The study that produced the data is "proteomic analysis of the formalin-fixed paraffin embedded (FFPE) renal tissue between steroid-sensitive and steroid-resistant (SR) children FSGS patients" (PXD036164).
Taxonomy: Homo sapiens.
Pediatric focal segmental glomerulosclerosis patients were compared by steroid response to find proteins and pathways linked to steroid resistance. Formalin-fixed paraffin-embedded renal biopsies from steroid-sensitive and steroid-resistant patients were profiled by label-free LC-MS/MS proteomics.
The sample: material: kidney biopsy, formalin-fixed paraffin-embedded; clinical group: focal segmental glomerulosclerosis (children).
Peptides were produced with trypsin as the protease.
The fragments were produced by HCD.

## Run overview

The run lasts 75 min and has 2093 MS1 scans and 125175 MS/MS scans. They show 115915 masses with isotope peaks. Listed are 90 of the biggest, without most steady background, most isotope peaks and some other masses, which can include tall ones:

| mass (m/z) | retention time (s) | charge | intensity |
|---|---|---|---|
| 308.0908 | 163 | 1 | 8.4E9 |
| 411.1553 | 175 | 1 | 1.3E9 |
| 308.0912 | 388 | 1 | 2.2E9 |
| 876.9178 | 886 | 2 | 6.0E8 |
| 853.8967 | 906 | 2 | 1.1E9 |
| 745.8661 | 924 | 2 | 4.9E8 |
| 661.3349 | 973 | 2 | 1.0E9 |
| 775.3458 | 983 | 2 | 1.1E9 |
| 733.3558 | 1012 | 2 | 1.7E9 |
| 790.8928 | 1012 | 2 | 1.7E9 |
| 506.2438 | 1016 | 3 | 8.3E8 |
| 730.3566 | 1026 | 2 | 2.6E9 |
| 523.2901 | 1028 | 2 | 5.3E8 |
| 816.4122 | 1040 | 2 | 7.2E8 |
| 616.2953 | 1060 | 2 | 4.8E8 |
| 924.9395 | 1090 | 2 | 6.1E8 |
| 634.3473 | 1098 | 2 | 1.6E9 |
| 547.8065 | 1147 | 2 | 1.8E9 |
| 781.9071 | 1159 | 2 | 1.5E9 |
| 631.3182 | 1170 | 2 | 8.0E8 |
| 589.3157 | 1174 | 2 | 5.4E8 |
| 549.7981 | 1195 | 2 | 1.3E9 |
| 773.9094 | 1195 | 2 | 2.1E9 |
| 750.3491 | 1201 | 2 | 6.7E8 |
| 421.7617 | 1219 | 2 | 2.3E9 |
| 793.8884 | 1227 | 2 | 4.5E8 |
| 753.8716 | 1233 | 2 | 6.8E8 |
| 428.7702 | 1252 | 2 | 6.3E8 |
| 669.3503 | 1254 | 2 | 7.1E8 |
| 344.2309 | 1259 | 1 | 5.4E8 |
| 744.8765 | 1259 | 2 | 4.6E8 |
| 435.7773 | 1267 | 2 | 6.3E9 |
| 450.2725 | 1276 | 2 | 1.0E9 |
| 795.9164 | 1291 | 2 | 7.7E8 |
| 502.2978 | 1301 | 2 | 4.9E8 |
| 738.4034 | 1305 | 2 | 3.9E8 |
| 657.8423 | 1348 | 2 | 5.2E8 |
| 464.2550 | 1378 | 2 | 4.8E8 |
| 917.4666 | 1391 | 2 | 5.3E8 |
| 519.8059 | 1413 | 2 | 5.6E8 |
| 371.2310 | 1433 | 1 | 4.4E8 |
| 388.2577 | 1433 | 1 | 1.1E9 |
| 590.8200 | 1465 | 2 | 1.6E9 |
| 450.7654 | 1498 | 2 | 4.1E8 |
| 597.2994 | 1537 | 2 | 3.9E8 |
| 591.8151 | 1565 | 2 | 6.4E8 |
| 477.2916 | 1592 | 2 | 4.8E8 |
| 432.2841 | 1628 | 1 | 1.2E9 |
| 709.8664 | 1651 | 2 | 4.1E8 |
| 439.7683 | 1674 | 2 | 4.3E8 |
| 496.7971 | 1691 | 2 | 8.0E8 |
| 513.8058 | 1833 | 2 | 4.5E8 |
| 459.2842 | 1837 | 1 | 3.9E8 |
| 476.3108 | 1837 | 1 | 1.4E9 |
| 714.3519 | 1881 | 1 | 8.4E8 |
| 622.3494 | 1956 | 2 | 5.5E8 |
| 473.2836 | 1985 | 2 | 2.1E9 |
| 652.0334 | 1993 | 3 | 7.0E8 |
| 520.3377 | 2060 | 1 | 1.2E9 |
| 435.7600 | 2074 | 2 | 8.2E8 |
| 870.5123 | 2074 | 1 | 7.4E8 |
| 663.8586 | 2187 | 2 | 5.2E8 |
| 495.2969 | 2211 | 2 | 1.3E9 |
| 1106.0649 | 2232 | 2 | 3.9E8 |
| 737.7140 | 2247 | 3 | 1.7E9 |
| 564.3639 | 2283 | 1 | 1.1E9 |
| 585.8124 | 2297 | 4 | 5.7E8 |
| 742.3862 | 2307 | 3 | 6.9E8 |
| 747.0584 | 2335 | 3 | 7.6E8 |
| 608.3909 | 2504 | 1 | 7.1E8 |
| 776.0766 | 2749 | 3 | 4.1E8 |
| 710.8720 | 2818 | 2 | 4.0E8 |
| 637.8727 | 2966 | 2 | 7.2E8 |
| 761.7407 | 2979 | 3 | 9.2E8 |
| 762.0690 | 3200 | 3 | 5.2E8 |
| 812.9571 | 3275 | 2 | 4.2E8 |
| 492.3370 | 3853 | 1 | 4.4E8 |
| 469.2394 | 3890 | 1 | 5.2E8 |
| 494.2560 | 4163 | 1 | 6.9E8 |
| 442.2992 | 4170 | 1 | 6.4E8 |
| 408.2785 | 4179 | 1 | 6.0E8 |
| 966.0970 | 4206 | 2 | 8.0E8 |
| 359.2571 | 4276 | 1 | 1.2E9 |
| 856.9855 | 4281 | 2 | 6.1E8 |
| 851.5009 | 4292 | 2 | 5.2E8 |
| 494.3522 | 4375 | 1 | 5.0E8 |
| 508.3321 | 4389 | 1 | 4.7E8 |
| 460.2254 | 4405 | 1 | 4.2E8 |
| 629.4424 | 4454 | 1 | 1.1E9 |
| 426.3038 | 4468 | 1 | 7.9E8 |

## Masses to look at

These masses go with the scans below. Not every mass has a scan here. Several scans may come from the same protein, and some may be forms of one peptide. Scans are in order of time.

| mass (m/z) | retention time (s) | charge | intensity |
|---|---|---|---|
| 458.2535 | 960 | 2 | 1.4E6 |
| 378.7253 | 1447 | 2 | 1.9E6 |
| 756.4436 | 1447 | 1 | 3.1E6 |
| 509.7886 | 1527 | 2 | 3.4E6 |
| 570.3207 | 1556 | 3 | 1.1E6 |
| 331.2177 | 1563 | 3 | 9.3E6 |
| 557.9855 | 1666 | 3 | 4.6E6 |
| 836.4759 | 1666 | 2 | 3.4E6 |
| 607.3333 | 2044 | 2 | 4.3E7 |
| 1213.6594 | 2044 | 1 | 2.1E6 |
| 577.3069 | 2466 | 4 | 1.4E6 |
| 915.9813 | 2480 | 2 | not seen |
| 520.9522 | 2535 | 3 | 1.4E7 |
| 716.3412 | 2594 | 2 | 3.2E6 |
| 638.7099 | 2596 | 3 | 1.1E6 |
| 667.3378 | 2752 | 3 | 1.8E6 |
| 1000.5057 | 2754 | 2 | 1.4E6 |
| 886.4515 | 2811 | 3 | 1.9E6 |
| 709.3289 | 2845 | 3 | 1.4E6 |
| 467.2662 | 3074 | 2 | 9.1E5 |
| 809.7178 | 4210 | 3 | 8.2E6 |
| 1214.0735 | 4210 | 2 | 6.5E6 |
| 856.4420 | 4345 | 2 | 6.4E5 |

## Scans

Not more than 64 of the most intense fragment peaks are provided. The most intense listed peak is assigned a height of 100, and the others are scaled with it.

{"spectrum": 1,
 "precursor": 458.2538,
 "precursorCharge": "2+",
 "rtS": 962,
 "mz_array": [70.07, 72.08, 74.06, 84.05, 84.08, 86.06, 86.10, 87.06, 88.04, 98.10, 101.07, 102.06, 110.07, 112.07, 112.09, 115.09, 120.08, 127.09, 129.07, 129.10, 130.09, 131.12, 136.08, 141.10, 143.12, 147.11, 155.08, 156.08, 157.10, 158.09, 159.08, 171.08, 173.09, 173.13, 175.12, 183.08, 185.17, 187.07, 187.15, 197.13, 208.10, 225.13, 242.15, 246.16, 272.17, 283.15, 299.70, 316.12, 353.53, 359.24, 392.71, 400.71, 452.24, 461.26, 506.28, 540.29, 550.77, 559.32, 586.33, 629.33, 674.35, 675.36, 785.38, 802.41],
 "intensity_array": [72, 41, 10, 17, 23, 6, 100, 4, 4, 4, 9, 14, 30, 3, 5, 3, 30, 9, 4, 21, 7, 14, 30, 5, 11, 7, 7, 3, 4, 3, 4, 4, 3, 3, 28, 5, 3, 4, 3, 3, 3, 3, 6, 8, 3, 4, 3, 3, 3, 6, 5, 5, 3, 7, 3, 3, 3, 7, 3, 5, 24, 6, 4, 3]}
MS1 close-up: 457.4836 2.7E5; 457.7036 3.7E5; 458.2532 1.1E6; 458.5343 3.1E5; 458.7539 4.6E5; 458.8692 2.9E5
Suggested sequence: LQDAEIAR, 99%
Protein: Protein S100-A6 (S100A6, P06703)
Ion assignments: E-18 immonium (84.05) | L/I immonium (86.10) | D immonium (88.04) | Q immonium (101.07) | E immonium (102.06) | R-17 immonium (112.09) | y1-17 (158.09) | y1 (175.12) | b2-17 (225.13) | b2 (242.15) | y2 (246.16) | internal DAE (316.12) | y3 (359.24) | y7-18^2 (392.71) | y5 (559.32) | y6 (674.35) | y7-17 (785.38) | y7 (802.41)

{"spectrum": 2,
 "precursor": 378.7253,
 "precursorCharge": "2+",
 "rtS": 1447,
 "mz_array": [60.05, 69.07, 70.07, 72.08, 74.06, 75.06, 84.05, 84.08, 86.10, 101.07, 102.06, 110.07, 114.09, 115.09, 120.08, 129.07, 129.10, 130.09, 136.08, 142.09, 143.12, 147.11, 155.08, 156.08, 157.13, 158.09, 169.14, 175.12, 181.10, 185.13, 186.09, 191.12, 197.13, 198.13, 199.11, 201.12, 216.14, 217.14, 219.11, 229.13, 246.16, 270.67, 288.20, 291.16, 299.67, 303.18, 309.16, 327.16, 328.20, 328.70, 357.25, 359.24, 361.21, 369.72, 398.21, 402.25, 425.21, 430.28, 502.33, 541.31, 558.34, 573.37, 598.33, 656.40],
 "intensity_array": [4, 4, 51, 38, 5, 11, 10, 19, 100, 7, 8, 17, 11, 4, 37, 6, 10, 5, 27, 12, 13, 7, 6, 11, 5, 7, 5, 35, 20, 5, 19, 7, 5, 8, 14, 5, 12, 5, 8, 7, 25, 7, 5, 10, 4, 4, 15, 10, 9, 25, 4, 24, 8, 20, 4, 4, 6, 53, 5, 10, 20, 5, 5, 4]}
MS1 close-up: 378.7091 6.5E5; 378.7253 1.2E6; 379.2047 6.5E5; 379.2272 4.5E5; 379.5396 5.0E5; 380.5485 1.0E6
Suggested sequence: (ac)-VGQLAAR, 95%
Protein: RuvB-like 2 (RUVBL2, Q9Y230) (or a close relative)
Ion assignments: V immonium (72.08) | Q-17 immonium (84.05) | L/I immonium (86.10) | Q immonium (101.07) | a1 (114.09) | b1 (142.09) | internal LA-28 (157.13) | y1-17 (158.09) | y1 (175.12) | b2-18 (181.10) | internal LA (185.13) | internal GQ (186.09) | b2 (199.11) | y2-17 (229.13) | y2 (246.16) | y6-17^2 (299.67) | b3-18 (309.16) | b3 (327.16) | prec-18^2 (369.72) | y4 (430.28) | y5-17 (541.31) | y5 (558.34) | y6-17 (598.33)

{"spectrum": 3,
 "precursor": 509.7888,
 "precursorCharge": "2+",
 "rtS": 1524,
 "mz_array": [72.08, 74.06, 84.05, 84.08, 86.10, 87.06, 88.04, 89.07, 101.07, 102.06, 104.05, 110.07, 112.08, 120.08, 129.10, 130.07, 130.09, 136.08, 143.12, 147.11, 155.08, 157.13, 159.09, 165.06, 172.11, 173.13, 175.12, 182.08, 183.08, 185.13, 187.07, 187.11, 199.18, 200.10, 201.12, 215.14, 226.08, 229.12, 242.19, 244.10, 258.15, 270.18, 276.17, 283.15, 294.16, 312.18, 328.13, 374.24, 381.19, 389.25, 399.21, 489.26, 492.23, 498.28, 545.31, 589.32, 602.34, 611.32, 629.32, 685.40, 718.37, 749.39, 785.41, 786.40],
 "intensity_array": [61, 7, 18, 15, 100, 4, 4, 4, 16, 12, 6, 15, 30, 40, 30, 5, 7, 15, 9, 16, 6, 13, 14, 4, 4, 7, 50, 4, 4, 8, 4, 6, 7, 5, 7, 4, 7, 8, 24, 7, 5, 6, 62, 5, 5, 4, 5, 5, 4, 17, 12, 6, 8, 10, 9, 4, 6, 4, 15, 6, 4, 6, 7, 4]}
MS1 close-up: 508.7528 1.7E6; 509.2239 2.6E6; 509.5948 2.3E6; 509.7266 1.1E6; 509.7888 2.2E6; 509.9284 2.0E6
Suggested sequence: K(fo)LM(ox)LDLNK, 45%
Protein: Trifunctional enzyme subunit beta, mitochondrial (HADHB, P55084), if the peptide is right
Ion assignments: K-17 immonium (84.08) | L/I immonium (86.10) | N immonium (87.06) | D immonium (88.04) | M immonium (104.05) | a1 (129.10) | y1-17 (130.09) | y1 (147.11) | a2 (242.19) | b2 (270.18) | y3 (374.24) | b3-18 (399.21) | y4 (489.26) | y5 (602.34) | y6 (749.39)

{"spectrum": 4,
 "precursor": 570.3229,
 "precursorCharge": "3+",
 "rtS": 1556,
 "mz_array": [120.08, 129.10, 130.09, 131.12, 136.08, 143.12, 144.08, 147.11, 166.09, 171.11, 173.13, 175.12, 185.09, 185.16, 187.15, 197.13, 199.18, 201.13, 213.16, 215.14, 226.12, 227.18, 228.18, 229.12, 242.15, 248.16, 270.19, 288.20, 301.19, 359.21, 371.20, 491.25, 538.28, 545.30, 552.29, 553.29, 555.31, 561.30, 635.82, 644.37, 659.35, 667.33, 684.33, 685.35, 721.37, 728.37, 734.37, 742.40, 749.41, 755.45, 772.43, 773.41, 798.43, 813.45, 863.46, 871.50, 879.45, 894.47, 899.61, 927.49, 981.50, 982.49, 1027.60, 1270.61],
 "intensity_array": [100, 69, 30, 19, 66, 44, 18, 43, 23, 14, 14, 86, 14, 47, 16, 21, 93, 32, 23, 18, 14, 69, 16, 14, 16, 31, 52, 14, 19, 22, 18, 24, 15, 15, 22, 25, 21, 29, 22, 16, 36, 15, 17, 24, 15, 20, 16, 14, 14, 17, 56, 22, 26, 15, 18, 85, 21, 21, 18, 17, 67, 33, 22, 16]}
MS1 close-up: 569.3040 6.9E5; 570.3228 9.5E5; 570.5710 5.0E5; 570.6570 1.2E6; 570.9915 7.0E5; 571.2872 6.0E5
Suggested sequence: LLIVSTTPYSEK(me)DTK, 55%; LLIVSTTPYSE(me)KDTK, 20%; LLIVSTTPYSEKD(me)TK, 15%
Protein: RuvB-like 2 (RUVBL2, Q9Y230)
Ion assignments (best match): y1-18 (129.10) | y1-17 (130.09) | Y immonium (136.08) | y1 (147.11) | a2 (199.18) | b2 (227.18) | y2 (248.16) | y8^2 (491.25) | y11^2 (635.82) | y12^2 (685.35) | y6 (721.37) | b14-17^2 (773.41) | y14^2 (798.43) | y8 (981.50) | y11 (1270.61)

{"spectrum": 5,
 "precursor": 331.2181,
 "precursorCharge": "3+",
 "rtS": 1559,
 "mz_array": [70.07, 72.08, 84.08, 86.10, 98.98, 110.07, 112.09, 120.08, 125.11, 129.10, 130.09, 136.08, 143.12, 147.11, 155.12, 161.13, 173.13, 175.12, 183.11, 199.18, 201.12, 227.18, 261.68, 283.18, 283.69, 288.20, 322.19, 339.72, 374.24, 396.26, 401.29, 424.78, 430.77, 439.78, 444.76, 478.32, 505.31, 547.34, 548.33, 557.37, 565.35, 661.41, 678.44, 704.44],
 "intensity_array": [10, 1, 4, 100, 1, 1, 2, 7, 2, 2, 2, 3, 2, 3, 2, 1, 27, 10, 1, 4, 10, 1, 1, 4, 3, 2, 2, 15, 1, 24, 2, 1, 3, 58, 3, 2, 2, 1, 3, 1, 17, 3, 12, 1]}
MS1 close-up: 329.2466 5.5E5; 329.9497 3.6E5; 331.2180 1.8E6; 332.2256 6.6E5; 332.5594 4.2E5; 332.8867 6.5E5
Suggested sequence: LSLISK(me2)FR, 70%; ISLLSK(me2)FR, 20%
Protein: Trifunctional enzyme subunit beta, mitochondrial (HADHB, P55084) (or a close relative)
Ion assignments (best match): L/I immonium (86.10) | R-17 immonium (112.09) | F immonium (120.08) | a2 (173.13) | y1 (175.12) | b2-18 (183.11) | internal LI-28 (199.18) | b2 (201.12) | internal LI (227.18) | y4^2 (283.18) | y2 (322.19) | y5^2 (339.72) | y6^2 (396.26) | y7-18^2 (430.77) | y7^2 (439.78) | y3 (478.32) | y4-18 (547.34) | y4 (565.35) | y5-17 (661.41) | y5 (678.44)

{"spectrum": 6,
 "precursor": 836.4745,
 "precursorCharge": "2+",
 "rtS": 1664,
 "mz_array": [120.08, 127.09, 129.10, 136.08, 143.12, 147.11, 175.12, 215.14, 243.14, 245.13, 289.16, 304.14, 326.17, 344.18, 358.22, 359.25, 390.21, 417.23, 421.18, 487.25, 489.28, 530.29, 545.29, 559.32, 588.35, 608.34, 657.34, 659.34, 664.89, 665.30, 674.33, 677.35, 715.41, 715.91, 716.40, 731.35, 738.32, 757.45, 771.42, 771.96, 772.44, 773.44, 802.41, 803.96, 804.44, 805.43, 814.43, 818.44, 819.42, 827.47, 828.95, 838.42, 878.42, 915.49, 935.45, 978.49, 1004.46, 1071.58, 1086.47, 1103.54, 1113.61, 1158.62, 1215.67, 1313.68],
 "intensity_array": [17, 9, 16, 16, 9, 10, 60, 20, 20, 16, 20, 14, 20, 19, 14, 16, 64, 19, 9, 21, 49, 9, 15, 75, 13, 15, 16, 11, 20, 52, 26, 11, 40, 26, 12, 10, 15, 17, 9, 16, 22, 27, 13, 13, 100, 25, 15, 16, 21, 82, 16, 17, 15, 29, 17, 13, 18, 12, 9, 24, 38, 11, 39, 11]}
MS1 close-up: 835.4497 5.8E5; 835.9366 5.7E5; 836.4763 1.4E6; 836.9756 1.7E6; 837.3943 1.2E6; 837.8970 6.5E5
Relative to scan 1, this peptide measures about 756.44 Da heavier. Recurring here: scan 1's y1, y5, y6 and y7.
Suggested sequence: ELTIGSK(me2)LQDAEIAR, 85%
Protein: Protein S100-A6 (S100A6, P06703)
Ion assignments: y1 (175.12) | a2 (215.14) | b2 (243.14) | b3-18 (326.17) | b3 (344.18) | y5 (559.32) | y11^2 (608.34) | b12^2 (657.34) | y12^2 (664.89) | y6 (674.33) | y13^2 (715.41) | b7 (757.45) | y14^2 (771.96) | y7 (802.41) | prec-18^2 (827.47) | y8 (915.49) | b10 (1113.61) | y11 (1215.67) | b12 (1313.68)

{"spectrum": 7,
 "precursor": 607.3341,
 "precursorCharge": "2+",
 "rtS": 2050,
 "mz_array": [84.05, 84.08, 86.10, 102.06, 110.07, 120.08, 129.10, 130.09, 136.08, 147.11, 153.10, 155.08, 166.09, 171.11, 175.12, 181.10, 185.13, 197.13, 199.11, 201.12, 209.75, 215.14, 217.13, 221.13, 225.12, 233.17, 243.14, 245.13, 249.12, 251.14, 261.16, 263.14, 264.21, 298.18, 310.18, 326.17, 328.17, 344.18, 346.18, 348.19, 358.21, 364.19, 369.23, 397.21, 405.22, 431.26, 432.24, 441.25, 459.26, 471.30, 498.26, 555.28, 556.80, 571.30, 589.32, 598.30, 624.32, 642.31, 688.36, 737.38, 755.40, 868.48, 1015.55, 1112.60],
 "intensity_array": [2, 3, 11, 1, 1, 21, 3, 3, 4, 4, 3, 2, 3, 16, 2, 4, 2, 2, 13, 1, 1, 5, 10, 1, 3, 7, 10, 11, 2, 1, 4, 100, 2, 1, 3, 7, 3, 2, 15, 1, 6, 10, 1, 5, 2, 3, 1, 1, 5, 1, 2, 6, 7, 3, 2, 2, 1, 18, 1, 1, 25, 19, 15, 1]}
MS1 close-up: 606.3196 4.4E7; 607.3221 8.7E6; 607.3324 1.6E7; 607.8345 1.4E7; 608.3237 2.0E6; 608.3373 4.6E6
Suggested sequence: TPFLLSGTSYK, 99%
Protein: Trifunctional enzyme subunit beta, mitochondrial (HADHB, P55084)
Ion assignments: K-17 immonium (84.08) | L/I immonium (86.10) | F immonium (120.08) | y1-18 (129.10) | y1-17 (130.09) | Y immonium (136.08) | y1 (147.11) | a2 (171.11) | b2-18 (181.10) | b2 (199.11) | internal LS (201.12) | internal PF-28 (217.13) | internal FL-28 (233.17) | internal PF (245.13) | internal FL (261.16) | y2 (310.18) | b3-18 (328.17) | b3 (346.18) | internal PFL (358.21) | y3 (397.21) | a4 (431.26) | b4-18 (441.25) | b4 (459.26) | internal PFLL (471.30) | y5 (555.28) | y10^2 (556.80) | y6 (642.31) | y7-18 (737.38) | y7 (755.40) | y8 (868.48) | y9 (1015.55) | y10 (1112.60)

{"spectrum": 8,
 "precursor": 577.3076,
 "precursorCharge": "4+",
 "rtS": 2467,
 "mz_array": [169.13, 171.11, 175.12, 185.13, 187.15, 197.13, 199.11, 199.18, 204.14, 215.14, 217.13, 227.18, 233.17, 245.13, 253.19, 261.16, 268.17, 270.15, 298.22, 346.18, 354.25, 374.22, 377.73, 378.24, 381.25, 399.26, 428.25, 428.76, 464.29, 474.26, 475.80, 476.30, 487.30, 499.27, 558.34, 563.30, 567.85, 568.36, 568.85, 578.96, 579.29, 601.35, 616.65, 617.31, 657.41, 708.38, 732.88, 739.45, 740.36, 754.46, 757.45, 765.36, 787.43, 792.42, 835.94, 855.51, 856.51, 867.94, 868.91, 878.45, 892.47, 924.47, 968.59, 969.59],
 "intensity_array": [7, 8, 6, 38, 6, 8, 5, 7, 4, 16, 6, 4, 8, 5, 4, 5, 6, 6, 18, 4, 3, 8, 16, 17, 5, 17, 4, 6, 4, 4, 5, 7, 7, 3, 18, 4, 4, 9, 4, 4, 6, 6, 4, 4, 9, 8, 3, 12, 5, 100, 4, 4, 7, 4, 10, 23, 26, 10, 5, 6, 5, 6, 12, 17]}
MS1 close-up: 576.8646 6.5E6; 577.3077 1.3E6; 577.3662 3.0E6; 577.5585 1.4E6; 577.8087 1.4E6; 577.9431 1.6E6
Suggested sequence: TPFLLSGTSYK(me2)DLM(ox)PHDLAR, 35%
Protein: Trifunctional enzyme subunit beta, mitochondrial (HADHB, P55084), if the peptide is right
Ion assignments: a2 (171.11) | y1 (175.12) | b2 (199.11) | b3 (346.18) | y4 (474.26) | y15^3 (578.96) | y16^3 (616.65) | y6 (708.38) | y15^2 (867.94) | y16-64^2 (892.47) | y16^2 (924.47)

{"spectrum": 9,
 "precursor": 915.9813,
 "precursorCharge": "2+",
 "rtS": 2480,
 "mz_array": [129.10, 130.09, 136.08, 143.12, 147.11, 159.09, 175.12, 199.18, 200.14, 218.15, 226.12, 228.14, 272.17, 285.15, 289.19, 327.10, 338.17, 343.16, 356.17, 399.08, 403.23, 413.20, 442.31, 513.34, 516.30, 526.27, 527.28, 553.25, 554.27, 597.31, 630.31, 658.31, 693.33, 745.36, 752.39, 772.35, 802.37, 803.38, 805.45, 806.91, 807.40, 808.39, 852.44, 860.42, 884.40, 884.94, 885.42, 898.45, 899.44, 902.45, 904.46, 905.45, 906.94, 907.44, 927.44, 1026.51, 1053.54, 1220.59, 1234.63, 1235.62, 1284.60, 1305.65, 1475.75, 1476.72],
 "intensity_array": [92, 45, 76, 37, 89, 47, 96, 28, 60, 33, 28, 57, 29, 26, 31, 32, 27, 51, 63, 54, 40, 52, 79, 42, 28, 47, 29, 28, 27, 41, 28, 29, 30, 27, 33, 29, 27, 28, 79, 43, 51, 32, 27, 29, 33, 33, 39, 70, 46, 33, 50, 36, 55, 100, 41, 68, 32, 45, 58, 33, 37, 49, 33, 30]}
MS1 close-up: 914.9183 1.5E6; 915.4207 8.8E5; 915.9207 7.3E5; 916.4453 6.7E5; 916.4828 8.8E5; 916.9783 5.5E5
Suggested sequence: AFHGLAGGTDVPFSEVVK, 90%
Protein: Xylulose kinase (XYLB, O75191)
Ion assignments: y1-18 (129.10) | y1-17 (130.09) | y1 (147.11) | b3-18 (338.17) | b3 (356.17) | b4 (413.20) | b5 (526.27) | b6 (597.31) | y7 (805.45) | y16^2 (806.91) | a10 (899.44) | b10 (927.44) | b11 (1026.51) | y12 (1234.63) | y13 (1305.65) | y15 (1475.75)

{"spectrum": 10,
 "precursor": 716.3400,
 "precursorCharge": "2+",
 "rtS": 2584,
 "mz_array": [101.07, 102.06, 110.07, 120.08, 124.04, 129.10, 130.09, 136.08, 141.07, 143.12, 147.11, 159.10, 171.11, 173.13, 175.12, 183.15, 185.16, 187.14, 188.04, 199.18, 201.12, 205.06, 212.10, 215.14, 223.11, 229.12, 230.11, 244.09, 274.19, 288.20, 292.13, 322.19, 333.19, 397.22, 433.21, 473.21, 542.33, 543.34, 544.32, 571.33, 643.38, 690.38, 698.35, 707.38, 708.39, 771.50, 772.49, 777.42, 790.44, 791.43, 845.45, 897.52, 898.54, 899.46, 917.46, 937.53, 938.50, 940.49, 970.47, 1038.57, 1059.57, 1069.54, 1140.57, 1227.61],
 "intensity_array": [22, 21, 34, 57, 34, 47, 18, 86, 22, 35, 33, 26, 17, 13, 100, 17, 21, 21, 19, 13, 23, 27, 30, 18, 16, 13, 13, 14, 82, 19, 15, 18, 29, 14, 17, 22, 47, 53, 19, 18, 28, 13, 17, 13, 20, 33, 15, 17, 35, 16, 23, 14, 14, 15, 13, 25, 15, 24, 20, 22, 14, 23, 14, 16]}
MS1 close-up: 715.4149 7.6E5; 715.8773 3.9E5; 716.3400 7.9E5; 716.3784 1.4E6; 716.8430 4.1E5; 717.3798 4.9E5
Suggested sequence: GM(ox)SAEYSFPIWK, 99%
Protein: Sorting and assembly machinery component 50 homolog (SAMM50, Q9Y512)
Ion assignments: E immonium (102.06) | F immonium (120.08) | y1-18 (129.10) | y1-17 (130.09) | Y immonium (136.08) | b2-64 (141.07) | y1 (147.11) | b2 (205.06) | y2 (333.19) | y4 (543.34) | y6 (777.42) | y7 (940.49) | y8 (1069.54) | y9 (1140.57) | y10 (1227.61)

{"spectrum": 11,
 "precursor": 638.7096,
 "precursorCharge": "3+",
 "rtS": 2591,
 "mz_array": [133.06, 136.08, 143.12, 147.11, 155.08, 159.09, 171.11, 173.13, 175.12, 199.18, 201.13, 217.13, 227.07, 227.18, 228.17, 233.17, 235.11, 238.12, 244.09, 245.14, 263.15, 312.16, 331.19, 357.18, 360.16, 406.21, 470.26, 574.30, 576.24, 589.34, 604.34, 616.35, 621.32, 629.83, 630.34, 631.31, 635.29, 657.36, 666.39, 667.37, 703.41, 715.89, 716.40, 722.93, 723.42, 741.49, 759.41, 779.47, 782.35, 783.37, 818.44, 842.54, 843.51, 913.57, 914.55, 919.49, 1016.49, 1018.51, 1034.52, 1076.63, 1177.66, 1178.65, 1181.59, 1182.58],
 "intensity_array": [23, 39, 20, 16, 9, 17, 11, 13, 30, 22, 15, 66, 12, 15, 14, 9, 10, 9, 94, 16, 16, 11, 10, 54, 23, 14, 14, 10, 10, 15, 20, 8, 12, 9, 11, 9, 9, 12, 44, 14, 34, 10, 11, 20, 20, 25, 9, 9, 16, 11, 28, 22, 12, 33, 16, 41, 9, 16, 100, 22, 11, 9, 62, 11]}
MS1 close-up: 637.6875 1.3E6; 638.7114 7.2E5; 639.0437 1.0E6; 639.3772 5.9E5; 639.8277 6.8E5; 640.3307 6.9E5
Suggested sequence: DQLLLGPTYATPK(me2)VLEK, 80%
Protein: Trifunctional enzyme subunit beta, mitochondrial (HADHB, P55084), if the peptide is right
Ion assignments: Y immonium (136.08) | y1 (147.11) | b2-17 (227.07) | b2 (244.09) | b3 (357.18) | b4 (470.26) | y10^2 (589.34) | internal PTYATP (631.31) | y12^2 (666.39) | y13^2 (722.93) | y6 (741.49) | y14^2 (779.47) | y7 (842.54) | y8 (913.57) | y9 (1076.63)

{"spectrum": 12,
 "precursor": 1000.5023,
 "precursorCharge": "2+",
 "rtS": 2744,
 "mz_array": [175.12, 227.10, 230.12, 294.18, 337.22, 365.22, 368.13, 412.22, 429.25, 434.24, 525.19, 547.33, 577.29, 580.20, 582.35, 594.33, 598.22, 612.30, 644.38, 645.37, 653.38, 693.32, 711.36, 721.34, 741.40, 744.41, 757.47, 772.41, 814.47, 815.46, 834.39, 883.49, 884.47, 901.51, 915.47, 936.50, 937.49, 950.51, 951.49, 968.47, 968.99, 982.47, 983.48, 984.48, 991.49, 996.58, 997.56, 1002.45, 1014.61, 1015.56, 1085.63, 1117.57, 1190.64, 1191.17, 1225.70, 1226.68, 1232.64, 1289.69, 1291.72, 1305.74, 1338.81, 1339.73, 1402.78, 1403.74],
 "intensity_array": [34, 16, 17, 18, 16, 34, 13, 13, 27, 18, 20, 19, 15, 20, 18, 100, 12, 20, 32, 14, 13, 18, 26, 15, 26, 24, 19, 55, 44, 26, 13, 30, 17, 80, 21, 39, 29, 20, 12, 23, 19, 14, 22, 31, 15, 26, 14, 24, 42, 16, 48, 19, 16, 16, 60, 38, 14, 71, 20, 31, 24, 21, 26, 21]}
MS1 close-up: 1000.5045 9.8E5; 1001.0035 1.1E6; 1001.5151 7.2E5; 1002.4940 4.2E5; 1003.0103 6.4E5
Suggested sequence: YGM(ox)TEIGM(ox)ALSGPLTTAVR, 99%
Protein: Malonate--CoA ligase ACSF3, mitochondrial (ACSF3, Q4G176)
Ion assignments: y1 (175.12) | b3 (368.13) | y4-17 (429.25) | y5 (547.33) | b5 (598.22) | y7 (757.47) | y8 (814.47) | y9-18 (883.49) | y9 (901.51) | prec-18^2 (991.49) | y10-18 (996.58) | y10 (1014.61) | y11 (1085.63) | y13-64 (1225.70) | y13 (1289.69) | y14 (1402.78)

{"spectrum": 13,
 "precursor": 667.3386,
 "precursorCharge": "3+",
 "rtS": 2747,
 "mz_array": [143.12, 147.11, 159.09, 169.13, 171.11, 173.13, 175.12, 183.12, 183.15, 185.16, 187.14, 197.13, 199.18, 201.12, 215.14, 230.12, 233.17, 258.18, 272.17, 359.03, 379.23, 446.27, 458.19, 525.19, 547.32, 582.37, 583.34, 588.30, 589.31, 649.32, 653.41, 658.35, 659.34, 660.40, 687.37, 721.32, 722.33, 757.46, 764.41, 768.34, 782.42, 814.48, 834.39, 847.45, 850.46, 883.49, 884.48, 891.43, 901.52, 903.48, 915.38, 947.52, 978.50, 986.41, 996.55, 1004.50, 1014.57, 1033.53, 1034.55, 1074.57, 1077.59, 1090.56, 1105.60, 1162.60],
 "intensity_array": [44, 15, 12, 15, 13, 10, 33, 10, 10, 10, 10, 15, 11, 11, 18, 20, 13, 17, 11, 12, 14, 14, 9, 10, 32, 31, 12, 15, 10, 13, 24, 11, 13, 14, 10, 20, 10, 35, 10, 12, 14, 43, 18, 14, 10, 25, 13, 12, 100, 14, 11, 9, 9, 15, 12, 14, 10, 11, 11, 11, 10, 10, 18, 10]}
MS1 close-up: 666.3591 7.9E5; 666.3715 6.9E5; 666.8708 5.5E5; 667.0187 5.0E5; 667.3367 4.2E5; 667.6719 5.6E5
The same neutral mass as scan 12, at another charge and at about the same time. Shared peaks include that scan's y1, y5, y7, y8 and y9.
Suggested sequence: YGM(ox)TEIGM(ox)ALSGPLTTAVR, 99%
Protein: Malonate--CoA ligase ACSF3, mitochondrial (ACSF3, Q4G176)
Ion assignments: y1 (175.12) | y7^2 (379.23) | y4 (446.27) | y5 (547.32) | y6 (660.40) | y7 (757.46) | b7 (768.34) | y8 (814.48) | y9-18 (883.49) | y9-17 (884.48) | y9 (901.52) | b9 (986.41) | y10 (1014.57)

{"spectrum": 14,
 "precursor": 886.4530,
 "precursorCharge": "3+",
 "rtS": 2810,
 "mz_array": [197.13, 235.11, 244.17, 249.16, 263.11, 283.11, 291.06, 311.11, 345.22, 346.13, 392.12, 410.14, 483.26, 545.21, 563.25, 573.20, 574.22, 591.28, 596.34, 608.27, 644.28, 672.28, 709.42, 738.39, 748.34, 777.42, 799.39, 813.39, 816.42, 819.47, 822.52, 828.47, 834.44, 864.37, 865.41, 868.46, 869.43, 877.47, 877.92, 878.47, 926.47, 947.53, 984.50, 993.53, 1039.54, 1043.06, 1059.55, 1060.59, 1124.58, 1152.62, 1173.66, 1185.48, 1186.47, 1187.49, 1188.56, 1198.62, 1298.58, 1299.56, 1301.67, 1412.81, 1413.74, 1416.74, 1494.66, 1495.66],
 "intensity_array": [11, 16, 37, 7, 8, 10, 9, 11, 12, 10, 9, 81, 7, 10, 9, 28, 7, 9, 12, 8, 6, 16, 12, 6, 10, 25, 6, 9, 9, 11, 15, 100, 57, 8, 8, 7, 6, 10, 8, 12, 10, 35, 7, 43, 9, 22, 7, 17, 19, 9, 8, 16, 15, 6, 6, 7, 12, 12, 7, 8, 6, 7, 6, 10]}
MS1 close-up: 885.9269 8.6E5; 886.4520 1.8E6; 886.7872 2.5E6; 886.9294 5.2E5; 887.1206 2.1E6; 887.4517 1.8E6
Suggested sequence: DFM(ox)YVSQDPK(me)DQLLLGPTYATPK, 60%; DFM(ox)YVSQDPKD(me)QLLLGPTYATPK, 20%
Protein: Trifunctional enzyme subunit beta, mitochondrial (HADHB, P55084)
Ion assignments (best match): a2 (235.11) | y2 (244.17) | b2 (263.11) | internal M(ox)Y-28 (283.11) | internal M(ox)Y (311.11) | y3 (345.22) | b3-18 (392.12) | b3 (410.14) | internal QDPK(me) (483.26) | a4 (545.21) | b4 (573.20) | internal PK(me)DQL (596.34) | b5-64 (608.27) | b5 (672.28) | internal PK(me)DQLL (709.42) | y7 (777.42) | y8-18 (816.42) | y15-18^2 (819.47) | y15^2 (828.47) | y8 (834.44) | y16-17^2 (877.47) | y9 (947.53) | y18^2 (993.53) | y19^2 (1043.06) | y10 (1060.59) | y20^2 (1124.58)

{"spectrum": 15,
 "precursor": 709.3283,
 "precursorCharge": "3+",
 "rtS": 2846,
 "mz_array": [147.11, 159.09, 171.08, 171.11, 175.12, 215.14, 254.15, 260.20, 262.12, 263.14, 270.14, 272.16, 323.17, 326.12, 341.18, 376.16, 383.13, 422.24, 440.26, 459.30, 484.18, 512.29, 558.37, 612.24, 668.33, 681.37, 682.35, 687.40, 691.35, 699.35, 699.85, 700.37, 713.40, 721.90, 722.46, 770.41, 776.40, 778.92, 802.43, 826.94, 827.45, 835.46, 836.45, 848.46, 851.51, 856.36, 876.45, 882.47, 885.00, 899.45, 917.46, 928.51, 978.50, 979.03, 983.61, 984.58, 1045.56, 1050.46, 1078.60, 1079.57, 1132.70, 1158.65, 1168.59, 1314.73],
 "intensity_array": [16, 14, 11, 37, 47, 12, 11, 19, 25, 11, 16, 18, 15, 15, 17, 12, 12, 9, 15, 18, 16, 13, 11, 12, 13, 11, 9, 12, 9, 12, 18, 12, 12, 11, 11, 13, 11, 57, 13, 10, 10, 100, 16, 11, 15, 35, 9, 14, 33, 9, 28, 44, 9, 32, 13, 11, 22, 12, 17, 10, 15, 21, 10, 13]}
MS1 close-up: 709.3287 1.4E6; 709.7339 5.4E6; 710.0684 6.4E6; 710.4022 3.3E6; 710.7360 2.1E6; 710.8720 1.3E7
Suggested sequence: FNNWGGSLSLGHPFGATGC(triox)R, 40%
Protein: Trifunctional enzyme subunit beta, mitochondrial (HADHB, P55084), if the peptide is right
Ion assignments: W immonium (159.09) | y1 (175.12) | b2 (262.12) | y2 (326.12) | b3 (376.16) | y3 (383.13) | y4 (484.18) | y6 (612.24) | y8 (856.36) | y10 (1050.46)

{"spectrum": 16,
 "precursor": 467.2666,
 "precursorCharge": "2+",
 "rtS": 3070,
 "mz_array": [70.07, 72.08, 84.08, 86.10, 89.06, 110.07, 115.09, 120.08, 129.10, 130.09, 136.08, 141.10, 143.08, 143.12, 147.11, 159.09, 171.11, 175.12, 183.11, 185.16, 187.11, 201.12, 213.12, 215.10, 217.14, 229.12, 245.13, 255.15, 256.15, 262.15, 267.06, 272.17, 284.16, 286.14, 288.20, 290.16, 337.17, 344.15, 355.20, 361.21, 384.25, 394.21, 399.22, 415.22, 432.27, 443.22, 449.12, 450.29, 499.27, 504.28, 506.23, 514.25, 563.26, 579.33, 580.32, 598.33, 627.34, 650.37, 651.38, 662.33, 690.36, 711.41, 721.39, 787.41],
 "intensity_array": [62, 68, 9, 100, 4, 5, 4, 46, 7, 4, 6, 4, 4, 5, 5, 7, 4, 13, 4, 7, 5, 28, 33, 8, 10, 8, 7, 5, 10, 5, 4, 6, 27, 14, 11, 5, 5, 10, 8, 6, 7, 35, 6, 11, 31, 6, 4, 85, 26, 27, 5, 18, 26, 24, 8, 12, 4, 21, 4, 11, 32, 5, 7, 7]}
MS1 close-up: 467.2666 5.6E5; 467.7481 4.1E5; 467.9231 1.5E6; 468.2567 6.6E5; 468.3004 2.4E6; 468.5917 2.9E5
Suggested sequence: (fo)-LAAAFAVSR, 85%
Protein: Trifunctional enzyme subunit beta, mitochondrial (HADHB, P55084)
Ion assignments: V immonium (72.08) | L/I immonium (86.10) | F immonium (120.08) | y1 (175.12) | b2 (213.12) | y2-17 (245.13) | y2 (262.15) | b3 (284.16) | b4 (355.20) | y7^2 (361.21) | y5 (579.33) | y6 (650.37) | y7 (721.39)

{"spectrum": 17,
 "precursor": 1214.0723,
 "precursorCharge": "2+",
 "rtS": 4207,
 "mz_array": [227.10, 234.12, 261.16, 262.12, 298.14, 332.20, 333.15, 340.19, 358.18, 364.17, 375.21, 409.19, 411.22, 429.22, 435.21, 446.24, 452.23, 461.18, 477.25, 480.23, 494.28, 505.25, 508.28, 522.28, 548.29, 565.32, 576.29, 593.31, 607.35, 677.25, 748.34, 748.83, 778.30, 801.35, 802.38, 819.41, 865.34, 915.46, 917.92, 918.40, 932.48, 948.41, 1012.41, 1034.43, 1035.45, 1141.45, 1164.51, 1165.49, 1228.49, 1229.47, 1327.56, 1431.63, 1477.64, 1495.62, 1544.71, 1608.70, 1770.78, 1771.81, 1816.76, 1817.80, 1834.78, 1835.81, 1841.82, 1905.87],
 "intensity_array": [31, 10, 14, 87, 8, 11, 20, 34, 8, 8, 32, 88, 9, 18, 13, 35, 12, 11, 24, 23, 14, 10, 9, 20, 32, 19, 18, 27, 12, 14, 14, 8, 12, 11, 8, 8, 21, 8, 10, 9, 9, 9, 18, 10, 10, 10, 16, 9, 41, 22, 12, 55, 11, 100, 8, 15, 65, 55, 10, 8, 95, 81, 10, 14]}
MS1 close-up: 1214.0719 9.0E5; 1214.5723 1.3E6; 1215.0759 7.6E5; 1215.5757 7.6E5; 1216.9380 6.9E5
Suggested sequence: FNFLAPELPAVSEFSTSETM(ox)GH, 99%
Protein: Trifunctional enzyme subunit beta, mitochondrial (HADHB, P55084)
Ion assignments: a2 (234.12) | b2 (262.12) | internal APE (298.14) | internal FLA (332.20) | internal PEL (340.19) | internal NFL (375.21) | b3 (409.19) | internal LAPE (411.22) | internal NFLA (446.24) | y4 (461.18) | a4 (494.28) | b4-17 (505.25) | internal PELPA (508.28) | b4 (522.28) | a5 (565.32) | b5-17 (576.29) | b5 (593.31) | internal PELPAV (607.35) | y6 (677.25) | y7 (778.30) | b7-17 (802.38) | b7 (819.41) | y8 (865.34) | b8-17 (915.46) | y17^2 (917.92) | b8 (932.48) | y9-64 (948.41) | y9 (1012.41) | y10 (1141.45) | y11 (1228.49) | y12 (1327.56) | y14-18 (1477.64) | y14 (1495.62) | y15 (1608.70) | y18 (1905.87)

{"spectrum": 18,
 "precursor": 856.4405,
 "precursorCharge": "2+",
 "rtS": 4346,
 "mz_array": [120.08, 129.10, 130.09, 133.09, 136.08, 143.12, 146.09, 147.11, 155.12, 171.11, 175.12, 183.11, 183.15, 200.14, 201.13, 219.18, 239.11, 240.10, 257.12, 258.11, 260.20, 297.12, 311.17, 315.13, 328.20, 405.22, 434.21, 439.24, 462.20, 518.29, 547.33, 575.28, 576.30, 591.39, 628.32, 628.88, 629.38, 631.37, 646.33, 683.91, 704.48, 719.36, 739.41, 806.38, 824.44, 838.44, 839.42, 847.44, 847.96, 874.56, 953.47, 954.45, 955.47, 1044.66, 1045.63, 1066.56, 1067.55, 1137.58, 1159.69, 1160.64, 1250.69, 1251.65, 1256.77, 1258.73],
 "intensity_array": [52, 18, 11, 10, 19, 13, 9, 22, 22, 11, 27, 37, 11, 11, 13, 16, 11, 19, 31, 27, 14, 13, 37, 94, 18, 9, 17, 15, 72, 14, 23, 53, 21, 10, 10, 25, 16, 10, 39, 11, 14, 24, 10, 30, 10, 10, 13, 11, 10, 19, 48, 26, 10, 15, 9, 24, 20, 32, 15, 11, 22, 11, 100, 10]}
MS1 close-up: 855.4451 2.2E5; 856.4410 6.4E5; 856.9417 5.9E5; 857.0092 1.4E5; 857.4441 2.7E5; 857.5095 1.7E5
Suggested sequence: (fo)-TQGFLALFSGDTGEIK, 90%
Protein: RuvB-like 2 (RUVBL2, Q9Y230)
Ion assignments: F immonium (120.08) | y1-18 (129.10) | y1-17 (130.09) | y1 (147.11) | b2-18 (240.10) | b2 (258.11) | y2 (260.20) | b3-18 (297.12) | b3 (315.13) | internal LFSG (405.22) | b4 (462.20) | b5 (575.28) | b6-18 (628.32) | b6 (646.33) | y7 (719.36) | y8 (806.38) | prec-18^2 (847.44) | y9 (953.47) | y10 (1066.56) | y11 (1137.58) | y12 (1250.69)

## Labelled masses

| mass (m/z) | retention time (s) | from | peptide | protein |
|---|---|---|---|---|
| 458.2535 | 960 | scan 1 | LQDAEIAR | S100A6 |
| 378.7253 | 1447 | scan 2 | (ac)-VGQLAAR | RUVBL2 (or a close relative) |
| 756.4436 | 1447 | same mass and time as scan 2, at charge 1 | (ac)-VGQLAAR | RUVBL2 (or a close relative) |
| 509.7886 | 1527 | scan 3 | K(fo)LM(ox)LDLNK (only a guess) | HADHB, if the peptide is right |
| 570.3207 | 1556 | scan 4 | LLIVSTTPYSEK(me)DTK (site uncertain) | RUVBL2 |
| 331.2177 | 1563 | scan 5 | LSLISK(me2)FR (I or L uncertain) | HADHB (or a close relative) |
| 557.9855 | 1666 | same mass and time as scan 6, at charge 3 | ELTIGSK(me2)LQDAEIAR | S100A6 |
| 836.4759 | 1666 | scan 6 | ELTIGSK(me2)LQDAEIAR | S100A6 |
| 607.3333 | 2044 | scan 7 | TPFLLSGTSYK | HADHB |
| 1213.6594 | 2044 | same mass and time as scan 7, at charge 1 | TPFLLSGTSYK | HADHB |
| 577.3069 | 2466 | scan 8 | TPFLLSGTSYK(me2)DLM(ox)PHDLAR (only a guess) | HADHB, if the peptide is right |
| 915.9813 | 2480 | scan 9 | AFHGLAGGTDVPFSEVVK | XYLB |
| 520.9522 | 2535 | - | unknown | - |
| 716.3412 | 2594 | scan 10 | GM(ox)SAEYSFPIWK | SAMM50 |
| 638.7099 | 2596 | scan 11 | DQLLLGPTYATPK(me2)VLEK (uncertain) | HADHB, if the peptide is right |
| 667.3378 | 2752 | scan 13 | YGM(ox)TEIGM(ox)ALSGPLTTAVR | ACSF3 |
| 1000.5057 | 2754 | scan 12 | YGM(ox)TEIGM(ox)ALSGPLTTAVR | ACSF3 |
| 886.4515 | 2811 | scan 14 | DFM(ox)YVSQDPK(me)DQLLLGPTYATPK (site uncertain) | HADHB |
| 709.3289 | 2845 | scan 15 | FNNWGGSLSLGHPFGATGC(triox)R (only a guess) | HADHB, if the peptide is right |
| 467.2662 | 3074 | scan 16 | (fo)-LAAAFAVSR | HADHB |
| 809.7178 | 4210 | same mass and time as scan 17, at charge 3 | FNFLAPELPAVSEFSTSETM(ox)GH | HADHB |
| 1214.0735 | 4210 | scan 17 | FNFLAPELPAVSEFSTSETM(ox)GH | HADHB |
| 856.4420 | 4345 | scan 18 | (fo)-TQGFLALFSGDTGEIK | RUVBL2 |

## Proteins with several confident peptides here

- Scans 1 and 6: 2 peptides of Protein S100-A6 (S100A6, P06703). These scans cover residues 41-55 of its 90 residues.
- Scans 2, 4 and 18: 3 peptides of RuvB-like 2 (RUVBL2, Q9Y230). These scans cover residues 47-53, 254-269 and 354-368 of its 463 residues. 1 of the peptides could also come from a close relative.
- Scans 5, 7, 14, 16 and 17: 5 peptides of Trifunctional enzyme subunit beta, mitochondrial (HADHB, P55084). These scans cover residues 62-72, 196-225, 230-238 and 339-361 of its 474 residues. 1 of the peptides could also come from a close relative. Scans 3, 8, 11 and 15 may belong here too.